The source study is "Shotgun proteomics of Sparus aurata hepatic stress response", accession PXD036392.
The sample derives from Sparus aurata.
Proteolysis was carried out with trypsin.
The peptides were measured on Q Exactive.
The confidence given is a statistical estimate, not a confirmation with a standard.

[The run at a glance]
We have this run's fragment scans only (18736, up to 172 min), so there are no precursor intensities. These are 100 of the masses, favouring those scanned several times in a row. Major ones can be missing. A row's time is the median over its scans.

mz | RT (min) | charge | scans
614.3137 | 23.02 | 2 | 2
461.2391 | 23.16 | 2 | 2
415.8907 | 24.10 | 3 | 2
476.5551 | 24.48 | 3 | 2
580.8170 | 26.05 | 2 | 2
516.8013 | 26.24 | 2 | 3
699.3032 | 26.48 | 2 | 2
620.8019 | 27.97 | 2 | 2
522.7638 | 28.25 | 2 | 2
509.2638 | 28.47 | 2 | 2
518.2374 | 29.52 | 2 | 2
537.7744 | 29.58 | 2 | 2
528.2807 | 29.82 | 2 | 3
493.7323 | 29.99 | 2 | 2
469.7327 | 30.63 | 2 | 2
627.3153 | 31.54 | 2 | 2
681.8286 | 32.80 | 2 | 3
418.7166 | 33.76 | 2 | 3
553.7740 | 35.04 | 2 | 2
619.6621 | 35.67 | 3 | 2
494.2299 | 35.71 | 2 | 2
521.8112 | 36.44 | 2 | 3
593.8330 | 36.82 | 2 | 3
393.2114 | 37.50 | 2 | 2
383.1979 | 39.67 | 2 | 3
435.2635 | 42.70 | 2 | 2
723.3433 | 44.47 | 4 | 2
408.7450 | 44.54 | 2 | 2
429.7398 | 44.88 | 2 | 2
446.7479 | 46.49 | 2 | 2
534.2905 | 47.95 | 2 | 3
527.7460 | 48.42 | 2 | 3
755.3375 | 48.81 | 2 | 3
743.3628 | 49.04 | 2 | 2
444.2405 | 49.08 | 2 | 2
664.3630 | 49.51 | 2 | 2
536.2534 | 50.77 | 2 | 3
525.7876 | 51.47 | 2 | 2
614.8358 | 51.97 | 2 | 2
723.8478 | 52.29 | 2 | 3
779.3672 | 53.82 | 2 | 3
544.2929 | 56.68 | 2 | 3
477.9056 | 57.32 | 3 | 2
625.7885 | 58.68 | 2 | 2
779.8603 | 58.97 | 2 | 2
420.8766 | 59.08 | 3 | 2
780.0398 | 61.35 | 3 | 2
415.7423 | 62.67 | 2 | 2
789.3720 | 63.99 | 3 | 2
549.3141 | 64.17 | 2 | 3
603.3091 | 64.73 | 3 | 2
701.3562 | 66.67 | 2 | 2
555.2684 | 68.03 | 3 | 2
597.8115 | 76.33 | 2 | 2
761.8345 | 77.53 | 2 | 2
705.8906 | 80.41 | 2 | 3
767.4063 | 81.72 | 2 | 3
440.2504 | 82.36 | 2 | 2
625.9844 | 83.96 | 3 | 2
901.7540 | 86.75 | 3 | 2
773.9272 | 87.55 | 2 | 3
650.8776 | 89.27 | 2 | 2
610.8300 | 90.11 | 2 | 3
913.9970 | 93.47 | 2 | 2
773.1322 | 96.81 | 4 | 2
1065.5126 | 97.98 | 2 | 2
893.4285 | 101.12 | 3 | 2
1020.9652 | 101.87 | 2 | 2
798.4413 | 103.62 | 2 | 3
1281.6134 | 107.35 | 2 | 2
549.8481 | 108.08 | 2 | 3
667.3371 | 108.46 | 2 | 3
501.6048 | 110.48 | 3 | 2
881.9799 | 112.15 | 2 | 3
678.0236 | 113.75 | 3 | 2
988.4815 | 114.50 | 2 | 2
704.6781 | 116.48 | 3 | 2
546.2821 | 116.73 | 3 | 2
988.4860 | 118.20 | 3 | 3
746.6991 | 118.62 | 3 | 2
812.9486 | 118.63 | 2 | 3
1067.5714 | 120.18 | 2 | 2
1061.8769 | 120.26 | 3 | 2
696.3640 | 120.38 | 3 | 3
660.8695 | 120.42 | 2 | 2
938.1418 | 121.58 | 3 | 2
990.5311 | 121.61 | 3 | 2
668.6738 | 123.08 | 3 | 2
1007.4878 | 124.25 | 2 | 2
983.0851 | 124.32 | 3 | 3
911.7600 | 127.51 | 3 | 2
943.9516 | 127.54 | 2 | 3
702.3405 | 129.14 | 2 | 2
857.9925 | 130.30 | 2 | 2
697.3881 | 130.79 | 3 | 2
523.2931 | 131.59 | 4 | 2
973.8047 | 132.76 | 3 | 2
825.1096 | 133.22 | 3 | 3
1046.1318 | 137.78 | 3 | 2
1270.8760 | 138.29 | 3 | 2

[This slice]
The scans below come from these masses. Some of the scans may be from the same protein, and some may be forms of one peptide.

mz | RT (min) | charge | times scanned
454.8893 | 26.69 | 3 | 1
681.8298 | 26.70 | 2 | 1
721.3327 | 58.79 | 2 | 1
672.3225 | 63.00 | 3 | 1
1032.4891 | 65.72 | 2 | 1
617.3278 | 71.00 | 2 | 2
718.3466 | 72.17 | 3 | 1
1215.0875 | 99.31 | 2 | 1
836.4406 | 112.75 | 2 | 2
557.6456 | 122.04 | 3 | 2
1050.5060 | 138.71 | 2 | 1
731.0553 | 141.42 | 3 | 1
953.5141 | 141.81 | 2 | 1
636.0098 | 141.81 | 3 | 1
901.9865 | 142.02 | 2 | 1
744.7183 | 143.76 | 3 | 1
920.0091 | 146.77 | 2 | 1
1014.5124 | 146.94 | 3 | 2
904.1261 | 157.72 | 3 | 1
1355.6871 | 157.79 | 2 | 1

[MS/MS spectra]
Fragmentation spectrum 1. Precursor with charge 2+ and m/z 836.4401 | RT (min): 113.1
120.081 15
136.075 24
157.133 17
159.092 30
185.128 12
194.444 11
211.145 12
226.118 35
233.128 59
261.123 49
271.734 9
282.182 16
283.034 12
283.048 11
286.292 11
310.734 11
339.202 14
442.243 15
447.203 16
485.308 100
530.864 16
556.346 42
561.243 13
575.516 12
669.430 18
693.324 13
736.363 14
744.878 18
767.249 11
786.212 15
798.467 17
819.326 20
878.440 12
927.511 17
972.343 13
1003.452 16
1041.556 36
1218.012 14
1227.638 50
Peaks accounted for:
- 485.31: y4
- 556.35: y5
- 669.43: y6
- 798.47: y7
- 927.51: y8
- 1041.56: y9
- 1227.64: y10
- 185.13: b2
- 282.18: b3
- 1003.45: b8
- 157.13: a2
- 211.15: internal LP
- 226.12: internal PQ
- 233.13: internal PY-CO
- 261.12: internal PY
- 339.20: internal PQI
- 447.20: internal PYW
- 561.24: internal PYWN
- 819.33: internal PYWNEE
- 136.08: immonium Y
- 159.09: immonium W
Best match: ALPYWNEEIAPQIK [99%]

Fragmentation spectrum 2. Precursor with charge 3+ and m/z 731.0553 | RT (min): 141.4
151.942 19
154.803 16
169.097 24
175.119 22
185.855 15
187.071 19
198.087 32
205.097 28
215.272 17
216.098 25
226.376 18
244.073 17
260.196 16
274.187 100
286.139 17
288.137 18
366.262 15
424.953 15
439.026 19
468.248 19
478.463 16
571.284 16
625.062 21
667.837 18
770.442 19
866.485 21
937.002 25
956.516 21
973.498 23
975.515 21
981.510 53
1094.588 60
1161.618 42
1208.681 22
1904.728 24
Peaks accounted for:
- 175.12: y1
- 274.19: y2
- 866.49: y7
- 981.51: y8
- 1094.59: y9
- 216.10: b3
- 198.09: b3-H2O
- 286.14: internal VGE
Best match: GSAANVGEVAQLLDQLHVDVR [90%]

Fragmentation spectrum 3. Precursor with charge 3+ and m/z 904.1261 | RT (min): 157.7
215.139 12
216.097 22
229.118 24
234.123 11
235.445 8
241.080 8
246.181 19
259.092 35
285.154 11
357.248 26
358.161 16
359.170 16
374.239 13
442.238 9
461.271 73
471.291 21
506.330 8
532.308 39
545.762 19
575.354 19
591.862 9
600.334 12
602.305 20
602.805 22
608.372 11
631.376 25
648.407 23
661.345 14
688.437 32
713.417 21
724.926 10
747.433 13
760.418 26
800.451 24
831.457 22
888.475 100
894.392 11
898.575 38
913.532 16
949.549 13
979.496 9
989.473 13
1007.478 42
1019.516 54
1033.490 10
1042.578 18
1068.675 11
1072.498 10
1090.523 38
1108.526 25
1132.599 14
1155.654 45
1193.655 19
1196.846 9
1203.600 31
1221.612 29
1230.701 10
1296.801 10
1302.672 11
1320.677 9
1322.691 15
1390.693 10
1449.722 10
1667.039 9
Peaks accounted for:
- 246.18: y2
- 374.24: y3
- 461.27: y4
- 532.31: y5
- 631.38: y6
- 760.42: y7
- 831.46: y8
- 888.48: y9
- 1019.52: y10
- 1132.60: y11
- 1390.69: y13
- 894.39: b9
- 1007.48: b10
- 1108.53: b11
- 1221.61: b12
- 1320.68: b13
- 1449.72: b14
- 989.47: b10-H2O
- 1090.52: b11-H2O
- 1203.60: b12-H2O
- 1302.67: b13-H2O
- 215.14: internal LT
- 216.10: internal SQ
- 229.12: internal VE
- 241.08: internal EE-H2O
- 259.09: internal EE
- 358.16: internal VEE
Best match: GPGTSFEFALTIVEELMGAEVASQVK [99%]
Apparently also in the isolation window: NFPPGPIILPILGNILELSLENPLK, 3+, precursor 904.53. Ions: y3 357.25, b3 359.17, y4 471.29, y5 600.33, y6 713.42, y7 800.45, y8 913.53, b9 949.55, y9 1042.58, y10 1155.65

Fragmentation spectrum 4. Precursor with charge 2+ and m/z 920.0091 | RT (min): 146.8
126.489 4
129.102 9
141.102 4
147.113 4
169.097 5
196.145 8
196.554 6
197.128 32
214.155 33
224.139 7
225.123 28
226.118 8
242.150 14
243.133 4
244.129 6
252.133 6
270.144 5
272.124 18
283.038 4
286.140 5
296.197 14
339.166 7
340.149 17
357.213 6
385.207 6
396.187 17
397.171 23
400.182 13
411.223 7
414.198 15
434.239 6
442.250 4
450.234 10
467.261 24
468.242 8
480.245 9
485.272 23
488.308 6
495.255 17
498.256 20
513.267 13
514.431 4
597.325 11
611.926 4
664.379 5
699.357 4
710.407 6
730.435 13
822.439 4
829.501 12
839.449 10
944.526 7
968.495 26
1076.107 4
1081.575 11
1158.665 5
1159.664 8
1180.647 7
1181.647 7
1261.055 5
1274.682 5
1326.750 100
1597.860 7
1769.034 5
Peaks accounted for:
- 147.11: y1
- 488.31: y4
- 730.44: y6
- 829.50: y7
- 944.53: y8
- 1158.67: y10
- 1326.75: y12
- 1597.86: y15
- 242.15: b2
- 414.20: b4
- 513.27: b5
- 129.10: y1-H2O
- 224.14: b2-H2O
- 225.12: b2-NH3
- 339.17: b3-H2O
- 340.15: b3-NH3
- 396.19: b4-H2O
- 397.17: b4-NH3
- 495.26: b5-H2O
- 214.16: a2
- 485.27: a5
- 141.10: internal PA-CO
- 169.10: internal PA
- 197.13: internal VP
- 243.13: internal LE
- 252.13: internal PAT-H2O
- 270.14: internal PAT
- 272.12: internal DGV
- 286.14: internal LDG
- 385.21: internal LDGV
- 498.26: internal PATLD
- 597.33: internal PATLDV
Best match: QLDGVPATLDVLEEIVK [99%]

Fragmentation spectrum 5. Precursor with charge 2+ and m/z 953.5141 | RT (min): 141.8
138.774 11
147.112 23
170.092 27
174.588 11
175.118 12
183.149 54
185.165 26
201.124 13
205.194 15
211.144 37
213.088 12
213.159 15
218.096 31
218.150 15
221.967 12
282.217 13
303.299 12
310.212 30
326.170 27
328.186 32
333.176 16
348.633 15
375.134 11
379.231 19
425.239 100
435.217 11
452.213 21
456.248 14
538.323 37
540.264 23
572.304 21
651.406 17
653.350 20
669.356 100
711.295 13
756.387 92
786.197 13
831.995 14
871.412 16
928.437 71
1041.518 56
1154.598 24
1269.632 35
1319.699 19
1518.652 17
Peaks accounted for:
- 147.11: y1
- 218.15: y2
- 333.18: y3
- 572.30: y6
- 669.36: y7
- 756.39: y8
- 871.41: y9
- 928.44: y10
- 1041.52: y11
- 1154.60: y12
- 1269.63: y13
- 213.16: b2
- 328.19: b3
- 425.24: b4
- 538.32: b5
- 201.12: y2-NH3
- 185.17: a2
- 183.15: internal PL-CO
- 211.14: internal PL
- 213.09: internal DP
- 310.21: internal PLV
- 326.17: internal DPL
- 452.21: internal PPAAD
- 651.41: internal PLVDLL
Best match: IVDPLVDLLGDSPPAADAK [99%]

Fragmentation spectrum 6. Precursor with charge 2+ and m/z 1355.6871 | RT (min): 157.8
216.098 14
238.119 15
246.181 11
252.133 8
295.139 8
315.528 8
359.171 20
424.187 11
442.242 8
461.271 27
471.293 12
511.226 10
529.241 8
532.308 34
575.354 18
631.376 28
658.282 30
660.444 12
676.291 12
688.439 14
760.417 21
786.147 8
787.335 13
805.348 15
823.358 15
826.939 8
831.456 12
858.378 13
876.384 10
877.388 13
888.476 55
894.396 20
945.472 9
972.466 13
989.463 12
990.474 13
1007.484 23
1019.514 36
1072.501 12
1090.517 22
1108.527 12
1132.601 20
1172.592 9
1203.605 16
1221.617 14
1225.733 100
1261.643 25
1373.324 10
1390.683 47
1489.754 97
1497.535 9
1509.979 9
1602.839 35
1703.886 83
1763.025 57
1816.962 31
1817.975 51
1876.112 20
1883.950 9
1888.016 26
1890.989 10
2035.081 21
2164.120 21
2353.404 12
Same neutral mass as scan 3, in a different charge state and at about the same time. Recurring here: that scan's y5, y6, y7, y8, y9, y10, y11 and y13.
Peaks accounted for:
- 246.18: y2
- 461.27: y4
- 532.31: y5
- 631.38: y6
- 760.42: y7
- 831.46: y8
- 888.48: y9
- 1019.51: y10
- 1132.60: y11
- 1261.64: y12
- 1390.68: y13
- 1489.75: y14
- 1602.84: y15
- 1703.89: y16
- 1816.96: y17
- 1888.02: y18
- 2035.08: y19
- 2164.12: y20
- 676.29: b7
- 823.36: b8
- 894.40: b9
- 1007.48: b10
- 1108.53: b11
- 1221.62: b12
- 295.14: b4-H2O
- 529.24: b6-H2O
- 658.28: b7-H2O
- 805.35: b8-H2O
- 876.38: b9-H2O
- 989.46: b10-H2O
- 1090.52: b11-H2O
- 1203.61: b12-H2O
- 216.10: internal SQ
- 424.19: internal FEF
- 990.47: b10-H2O isotope
- 1817.98: y17 isotope
Best match: GPGTSFEFALTIVEELMGAEVASQVK [99%]

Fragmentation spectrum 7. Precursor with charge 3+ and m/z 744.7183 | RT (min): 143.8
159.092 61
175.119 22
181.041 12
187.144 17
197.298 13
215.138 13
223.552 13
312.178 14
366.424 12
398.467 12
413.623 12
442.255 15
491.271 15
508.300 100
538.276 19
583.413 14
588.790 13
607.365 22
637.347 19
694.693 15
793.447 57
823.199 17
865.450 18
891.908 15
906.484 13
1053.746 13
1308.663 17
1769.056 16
Peaks accounted for:
- 175.12: y1
- 312.18: y2
- 508.30: y4
- 607.37: y5
- 793.45: y6
- 215.14: b2
- 538.28: b4
- 637.35: b5
- 865.45: b7
- 1308.66: b11
- 491.27: y4-NH3
- 187.14: a2
- 159.09: immonium W
Best match: TLWHVLDSIDQMWVPVHR [99%]

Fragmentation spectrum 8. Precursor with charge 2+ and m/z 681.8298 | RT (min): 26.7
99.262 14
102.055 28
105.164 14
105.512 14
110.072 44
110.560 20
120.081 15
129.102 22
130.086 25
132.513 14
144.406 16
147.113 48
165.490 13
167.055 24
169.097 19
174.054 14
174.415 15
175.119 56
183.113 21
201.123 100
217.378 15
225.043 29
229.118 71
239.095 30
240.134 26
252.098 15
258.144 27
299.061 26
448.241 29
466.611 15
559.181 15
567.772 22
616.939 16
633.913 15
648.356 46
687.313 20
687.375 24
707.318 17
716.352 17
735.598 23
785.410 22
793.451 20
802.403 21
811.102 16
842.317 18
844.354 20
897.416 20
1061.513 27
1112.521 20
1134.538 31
Peaks accounted for:
- 147.11: y1
- 448.24: y4
- 648.36: y6
- 785.41: y7
- 1134.54: y10
- 567.77: y10(2+)
- 229.12: b2
- 129.10: y1-H2O
- 130.09: y1-NH3
- 258.14: y2-H2O
- 897.42: b8-H2O
- 201.12: a2
- 102.06: immonium E
- 110.07: immonium H
- 120.08: immonium F
Best match: VESDFHTVTAEK [90%]

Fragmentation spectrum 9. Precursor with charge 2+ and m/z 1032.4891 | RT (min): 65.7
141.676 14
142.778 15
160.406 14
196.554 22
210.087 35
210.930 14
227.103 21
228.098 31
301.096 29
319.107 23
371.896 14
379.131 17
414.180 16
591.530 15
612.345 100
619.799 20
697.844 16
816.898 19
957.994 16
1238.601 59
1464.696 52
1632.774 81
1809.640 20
Peaks accounted for:
- 612.35: y6
- 1238.60: y12
- 619.80: y12(2+)
- 1464.70: y14
- 1632.77: y16
- 816.90: y16(2+)
- 319.11: b3
- 301.10: b3-H2O
- 414.18: b4-H2O
- 227.10: internal PE
Best match: AC(cam)SIPAPEPTESPDPSVGPR [90%]

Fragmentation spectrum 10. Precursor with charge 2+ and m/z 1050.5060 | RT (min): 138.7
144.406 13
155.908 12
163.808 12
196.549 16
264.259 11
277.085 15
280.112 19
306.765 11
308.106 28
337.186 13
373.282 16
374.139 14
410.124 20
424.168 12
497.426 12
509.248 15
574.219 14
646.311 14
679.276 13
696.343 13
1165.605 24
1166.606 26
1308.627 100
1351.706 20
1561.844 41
Peaks accounted for:
- 373.28: y3
- 1165.61: y10
- 1351.71: y12
- 1561.84: y14
- 410.12: b3
- 374.14: internal M(ox)EP
- 1166.61: y10 isotope
Best match: MMM(ox)EPLSVNDSEVFTIIK [35%] or M(ox)MMEPLSVNDSEVFTIIK [30%] or MM(ox)MEPLSVNDSEVFTIIK [25%]
The fragments leave the site open.

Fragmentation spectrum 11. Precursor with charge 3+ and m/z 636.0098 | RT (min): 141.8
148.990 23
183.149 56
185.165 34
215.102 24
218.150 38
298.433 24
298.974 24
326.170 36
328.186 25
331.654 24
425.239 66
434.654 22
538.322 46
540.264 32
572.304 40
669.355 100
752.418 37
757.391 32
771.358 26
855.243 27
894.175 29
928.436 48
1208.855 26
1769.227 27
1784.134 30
Same neutral mass as scan 5, at another charge and at about the same time. Recurring here: scan 5's b3, b4, b5, y2, y6, y7 and y10.
Peaks accounted for:
- 218.15: y2
- 572.30: y6
- 669.36: y7
- 928.44: y10
- 328.19: b3
- 425.24: b4
- 538.32: b5
- 752.42: b7
- 185.17: a2
- 215.10: internal VD
- 326.17: internal DPL
Best match: IVDPLVDLLGDSPPAADAK [90%]

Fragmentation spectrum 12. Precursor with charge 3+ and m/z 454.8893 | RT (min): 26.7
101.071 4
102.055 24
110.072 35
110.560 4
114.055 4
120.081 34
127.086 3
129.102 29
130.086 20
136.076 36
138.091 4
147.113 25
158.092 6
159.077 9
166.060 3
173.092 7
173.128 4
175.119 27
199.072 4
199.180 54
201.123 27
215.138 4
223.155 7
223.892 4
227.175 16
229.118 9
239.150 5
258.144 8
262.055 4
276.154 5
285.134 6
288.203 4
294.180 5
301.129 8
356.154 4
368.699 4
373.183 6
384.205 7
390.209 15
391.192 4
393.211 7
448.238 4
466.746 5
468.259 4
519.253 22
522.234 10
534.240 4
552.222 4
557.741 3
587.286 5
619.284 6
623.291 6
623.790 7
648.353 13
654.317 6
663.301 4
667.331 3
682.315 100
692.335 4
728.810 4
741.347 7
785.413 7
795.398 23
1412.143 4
Same neutral mass as scan 8, at another charge and at about the same time. Shared peaks include scan 8's b2, y1, y4, y6 and y7.
Peaks accounted for:
- 147.11: y1
- 276.15: y2
- 448.24: y4
- 648.35: y6
- 785.41: y7
- 393.21: y7(2+)
- 466.75: y8(2+)
- 229.12: b2
- 129.10: y1-H2O
- 130.09: y1-NH3
- 258.14: y2-H2O
- 384.21: y7-H2O(2+)
- 623.29: y11-H2O(2+)
- 201.12: a2
- 102.06: immonium E
- 110.07: immonium H
- 120.08: immonium F
- 623.79: y11-H2O(2+) isotope
Best match: VESDFHTVTAEK [99%]
Apparently also in the isolation window: DAVRPDSPMTDR, 3+, precursor 453.88. Ions: y1 175.12, y3 391.19, y4 522.23, y5 619.28, b6 654.32, b7 741.35

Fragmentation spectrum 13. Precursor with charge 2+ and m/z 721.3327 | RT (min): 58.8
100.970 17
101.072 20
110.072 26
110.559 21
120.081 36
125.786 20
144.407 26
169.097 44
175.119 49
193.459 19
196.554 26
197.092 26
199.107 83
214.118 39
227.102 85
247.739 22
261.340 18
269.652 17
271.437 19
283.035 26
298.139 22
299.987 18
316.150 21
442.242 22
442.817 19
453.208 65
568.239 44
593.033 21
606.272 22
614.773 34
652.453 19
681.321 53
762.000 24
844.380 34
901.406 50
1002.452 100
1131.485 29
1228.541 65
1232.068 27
Peaks accounted for:
- 175.12: y1
- 453.21: y3
- 568.24: y4
- 681.32: y5
- 844.38: y6
- 901.41: y7
- 1002.45: y8
- 1131.49: y9
- 1228.54: y10
- 614.77: y10(2+)
- 214.12: b2
- 606.27: y10-NH3(2+)
- 197.09: b2-NH3
- 199.11: internal PE-CO
- 227.10: internal PE
Best match: VNPETGYIDYDR [99%]

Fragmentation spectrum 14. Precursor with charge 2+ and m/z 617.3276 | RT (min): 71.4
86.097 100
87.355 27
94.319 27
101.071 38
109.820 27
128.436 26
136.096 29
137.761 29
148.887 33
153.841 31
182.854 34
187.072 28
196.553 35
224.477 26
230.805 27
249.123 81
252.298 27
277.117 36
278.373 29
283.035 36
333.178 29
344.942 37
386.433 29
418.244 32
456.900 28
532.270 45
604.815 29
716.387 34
Peaks accounted for:
- 333.18: y3
- 532.27: y5
- 716.39: y7
- 277.12: b2
- 249.12: a2
- 86.10: immonium L/I
- 101.07: immonium Q
Best match: EFIQALAQGEK [90%]

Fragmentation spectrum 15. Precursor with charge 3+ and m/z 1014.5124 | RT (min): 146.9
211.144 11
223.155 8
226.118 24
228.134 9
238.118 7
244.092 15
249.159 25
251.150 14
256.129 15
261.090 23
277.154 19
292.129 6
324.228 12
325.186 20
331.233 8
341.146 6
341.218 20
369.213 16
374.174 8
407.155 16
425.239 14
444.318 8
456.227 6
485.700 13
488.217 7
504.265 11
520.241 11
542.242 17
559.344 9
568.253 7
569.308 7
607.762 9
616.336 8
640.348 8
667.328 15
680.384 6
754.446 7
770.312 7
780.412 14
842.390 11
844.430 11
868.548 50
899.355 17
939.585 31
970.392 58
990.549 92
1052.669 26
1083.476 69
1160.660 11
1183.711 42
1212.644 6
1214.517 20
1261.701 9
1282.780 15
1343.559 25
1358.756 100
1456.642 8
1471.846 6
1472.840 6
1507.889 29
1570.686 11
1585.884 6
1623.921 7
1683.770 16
Peaks accounted for:
- 504.27: y4
- 667.33: y5
- 780.41: y6
- 990.55: y8
- 1160.66: y10
- 1261.70: y11
- 1358.76: y12
- 1471.85: y13
- 1585.88: y14
- 251.15: b2
- 568.25: b5
- 770.31: b7
- 899.36: b8
- 970.39: b9
- 485.70: b9(2+)
- 1083.48: b10
- 542.24: b10(2+)
- 1214.52: b11
- 607.76: b11(2+)
- 1343.56: b12
- 1456.64: b13
- 1570.69: b14
- 1683.77: b15
- 842.39: b15(2+)
- 223.16: a2
- 211.14: internal LP
- 228.13: internal LN
- 238.12: internal PTG-H2O
- 256.13: internal PTG
- 261.09: internal ME
- 324.23: internal IPI
- 325.19: internal NLP
- 341.22: internal LNL
- 369.21: internal LPTG
- 374.17: internal IME
- 488.22: internal MELN
- 616.34: internal PILYE
- 1472.84: y13 isotope
Best match: HLEGMSDEAIMELNLPTGIPILYELDK [99%]
Apparently also in the isolation window: IYQDPQVMLAPLVDIALK, 2+, precursor 1014.07. Ions: b2 277.15, y3 331.23, y4 444.32, b4 520.24, y5 559.34, y8 868.55, y9 939.59, y10 1052.67, y11 1183.71, y12 1282.78, y14 1507.89

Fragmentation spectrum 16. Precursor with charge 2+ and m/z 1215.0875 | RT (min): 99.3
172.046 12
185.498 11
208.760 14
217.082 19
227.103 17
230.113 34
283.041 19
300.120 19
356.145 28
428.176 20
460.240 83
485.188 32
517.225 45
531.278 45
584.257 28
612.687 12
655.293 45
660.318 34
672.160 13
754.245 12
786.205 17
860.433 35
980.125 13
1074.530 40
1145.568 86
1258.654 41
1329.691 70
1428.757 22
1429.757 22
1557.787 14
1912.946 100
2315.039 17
Peaks accounted for:
- 460.24: y4
- 531.28: y5
- 660.32: y6
- 860.43: y8
- 1074.53: y10
- 1145.57: y11
- 1258.65: y12
- 1329.69: y13
- 1428.76: y14
- 1557.79: y15
- 1912.95: y18
- 217.08: b2
- 517.23: b5
- 300.12: b3-H2O
- 428.18: b4-H2O
- 227.10: internal PE
- 230.11: internal TQ
- 356.15: internal PEE
- 485.19: internal PEEE
- 584.26: internal PEEEV
- 655.29: internal PEEEVA
- 1429.76: y14 isotope
Best match: SETQAPEEEVAIADVTVEAPTDK [99%]

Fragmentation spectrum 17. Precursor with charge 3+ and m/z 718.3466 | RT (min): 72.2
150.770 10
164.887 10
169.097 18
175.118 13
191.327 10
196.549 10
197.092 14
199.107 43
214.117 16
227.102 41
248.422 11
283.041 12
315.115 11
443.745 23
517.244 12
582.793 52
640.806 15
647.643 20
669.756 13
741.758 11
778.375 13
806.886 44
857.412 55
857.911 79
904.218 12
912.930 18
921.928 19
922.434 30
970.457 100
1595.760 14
Compared with scan 13, this peptide measures about 711.37 Da heavier. The peaks in common include scan 13's b2 and y1. Shifted by that mass, divided by the ion's charge: scan 13's y10(2+) to 970.46 (y16(2+) here).
Peaks accounted for:
- 175.12: y1
- 443.75: y7(2+)
- 582.79: y9(2+)
- 778.38: y12(2+)
- 806.89: y13(2+)
- 857.41: y14(2+)
- 921.93: y15(2+)
- 970.46: y16(2+)
- 214.12: b2
- 912.93: y15-H2O(2+)
- 197.09: b2-NH3
- 199.11: internal PE-CO
- 227.10: internal PE
- 857.91: y14(2+) isotope
- 922.43: y15(2+) isotope
Best match: VNPETGYIDYDRLQENAR [90%]

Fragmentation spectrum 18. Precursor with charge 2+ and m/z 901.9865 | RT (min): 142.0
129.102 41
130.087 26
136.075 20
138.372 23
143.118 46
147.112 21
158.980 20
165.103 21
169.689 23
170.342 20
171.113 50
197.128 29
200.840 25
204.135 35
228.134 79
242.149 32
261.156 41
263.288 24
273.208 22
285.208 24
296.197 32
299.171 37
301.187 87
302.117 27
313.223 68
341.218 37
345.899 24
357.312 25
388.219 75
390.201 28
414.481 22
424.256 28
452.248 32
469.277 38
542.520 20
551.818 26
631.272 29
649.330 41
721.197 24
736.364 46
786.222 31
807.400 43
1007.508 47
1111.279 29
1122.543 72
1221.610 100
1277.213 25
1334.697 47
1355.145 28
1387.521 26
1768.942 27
Peaks accounted for:
- 147.11: y1
- 204.14: y2
- 301.19: y3
- 388.22: y4
- 649.33: y7
- 736.36: y8
- 807.40: y9
- 1007.51: y11
- 1122.54: y12
- 1221.61: y13
- 1334.70: y14
- 171.11: b2
- 228.13: b3
- 341.22: b4
- 469.28: b5
- 129.10: y1-H2O
- 130.09: y1-NH3
- 452.25: b5-NH3
- 143.12: a2
- 313.22: a4
- 242.15: internal LQ
- 299.17: internal GLQ
Best match: GLGLQIVDSLASGGFSPGK [99%]

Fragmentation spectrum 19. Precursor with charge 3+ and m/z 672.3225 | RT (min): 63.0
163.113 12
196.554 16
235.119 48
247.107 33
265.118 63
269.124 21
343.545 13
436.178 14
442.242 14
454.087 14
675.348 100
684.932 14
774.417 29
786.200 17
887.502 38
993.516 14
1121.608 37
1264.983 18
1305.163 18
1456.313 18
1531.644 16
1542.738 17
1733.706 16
Peaks accounted for:
- 675.35: y6
- 774.42: y7
- 887.50: y8
- 1121.61: y10
- 265.12: a2
- 235.12: internal PH
Best match: EYAGTQEDPHIVPC(cam)IGTK [60%]

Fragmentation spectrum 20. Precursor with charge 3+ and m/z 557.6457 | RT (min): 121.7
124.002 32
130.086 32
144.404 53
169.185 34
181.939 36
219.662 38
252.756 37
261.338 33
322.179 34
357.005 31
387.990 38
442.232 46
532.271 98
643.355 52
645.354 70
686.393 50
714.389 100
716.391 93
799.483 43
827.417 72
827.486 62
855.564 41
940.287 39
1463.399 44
Compared with scan 14, this peptide measures about 437.27 Da heavier. Shared peaks include that scan's y5 and y7. Shifted by that mass: scan 14's b2 to 714.39 (b6 here).
Peaks accounted for:
- 532.27: y5
- 645.35: y6
- 716.39: y7
- 714.39: b6
- 130.09: y1-NH3
- 827.42: y8-NH3
- 686.39: a6
- 643.36: internal PLREF
Best match: APLREFIQALAQGEK [90%]

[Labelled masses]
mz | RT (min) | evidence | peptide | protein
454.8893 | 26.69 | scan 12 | VESDFHTVTAEK | Si:dkey-12e7.4 (A0A671TX44)
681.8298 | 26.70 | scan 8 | VESDFHTVTAEK | Si:dkey-12e7.4 (A0A671TX44)
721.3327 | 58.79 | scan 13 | VNPETGYIDYDR | SHMT1
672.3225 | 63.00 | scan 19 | EYAGTQEDPHIVPC(cam)IGTK (uncertain) | COX5b1, if the peptide is right
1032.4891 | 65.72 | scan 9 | AC(cam)SIPAPEPTESPDPSVGPR | WDR44
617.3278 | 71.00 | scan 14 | EFIQALAQGEK | SHMT1
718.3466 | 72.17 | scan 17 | VNPETGYIDYDRLQENAR | SHMT1
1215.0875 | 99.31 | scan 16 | SETQAPEEEVAIADVTVEAPTDK | SNX1
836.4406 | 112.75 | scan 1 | ALPYWNEEIAPQIK | Phosphoglycerate mutase (A0A671YQM0)
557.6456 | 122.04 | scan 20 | APLREFIQALAQGEK | SHMT1
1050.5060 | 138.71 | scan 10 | MMM(ox)EPLSVNDSEVFTIIK (site uncertain) | SHMT1
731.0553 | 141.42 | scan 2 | GSAANVGEVAQLLDQLHVDVR | WDR44
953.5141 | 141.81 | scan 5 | IVDPLVDLLGDSPPAADAK | SNX1
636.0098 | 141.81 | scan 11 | IVDPLVDLLGDSPPAADAK | SNX1
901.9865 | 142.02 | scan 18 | GLGLQIVDSLASGGFSPGK | Si:dkey-12e7.4 (A0A671TX44)
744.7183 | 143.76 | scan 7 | TLWHVLDSIDQMWVPVHR | Phosphoglycerate mutase (A0A671YQM0)
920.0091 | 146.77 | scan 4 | QLDGVPATLDVLEEIVK | hao1
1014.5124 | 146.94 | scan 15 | HLEGMSDEAIMELNLPTGIPILYELDK | Phosphoglycerate mutase (A0A671YQM0)
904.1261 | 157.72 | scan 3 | GPGTSFEFALTIVEELMGAEVASQVK | PARK7
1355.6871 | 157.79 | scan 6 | GPGTSFEFALTIVEELMGAEVASQVK | PARK7

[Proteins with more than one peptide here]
- Scans 1, 7 and 15: 3 peptides of Phosphoglycerate mutase (LOC115596456, A0A671YQM0). These scans cover residues 66-83, 163-176 and 196-222 of its 254 residues.
- Scans 2 and 9: 2 peptides of WD repeat-containing protein 44 (WDR44, A0A671YKR7). These scans cover residues 77-97 and 137-156 of its 907 residues.
- Scans 5, 11 and 16: 2 peptides of Sorting nexin-1 (SNX1, A0A671VPE9). These scans cover residues 155-177 and 230-248 of its 811 residues.
- Scans 8, 12 and 18: 2 peptides of Si:dkey-12e7.4 (LOC115586022, A0A671TX44). These scans cover residues 21-39 and 103-114 of its 263 residues.
- Scans 10, 13, 14, 17 and 20: 5 peptides of Serine hydroxymethyltransferase (SHMT1, A0A671WIA5). These scans cover residues 23-40, 176-193 and 444-458 of its 485 residues.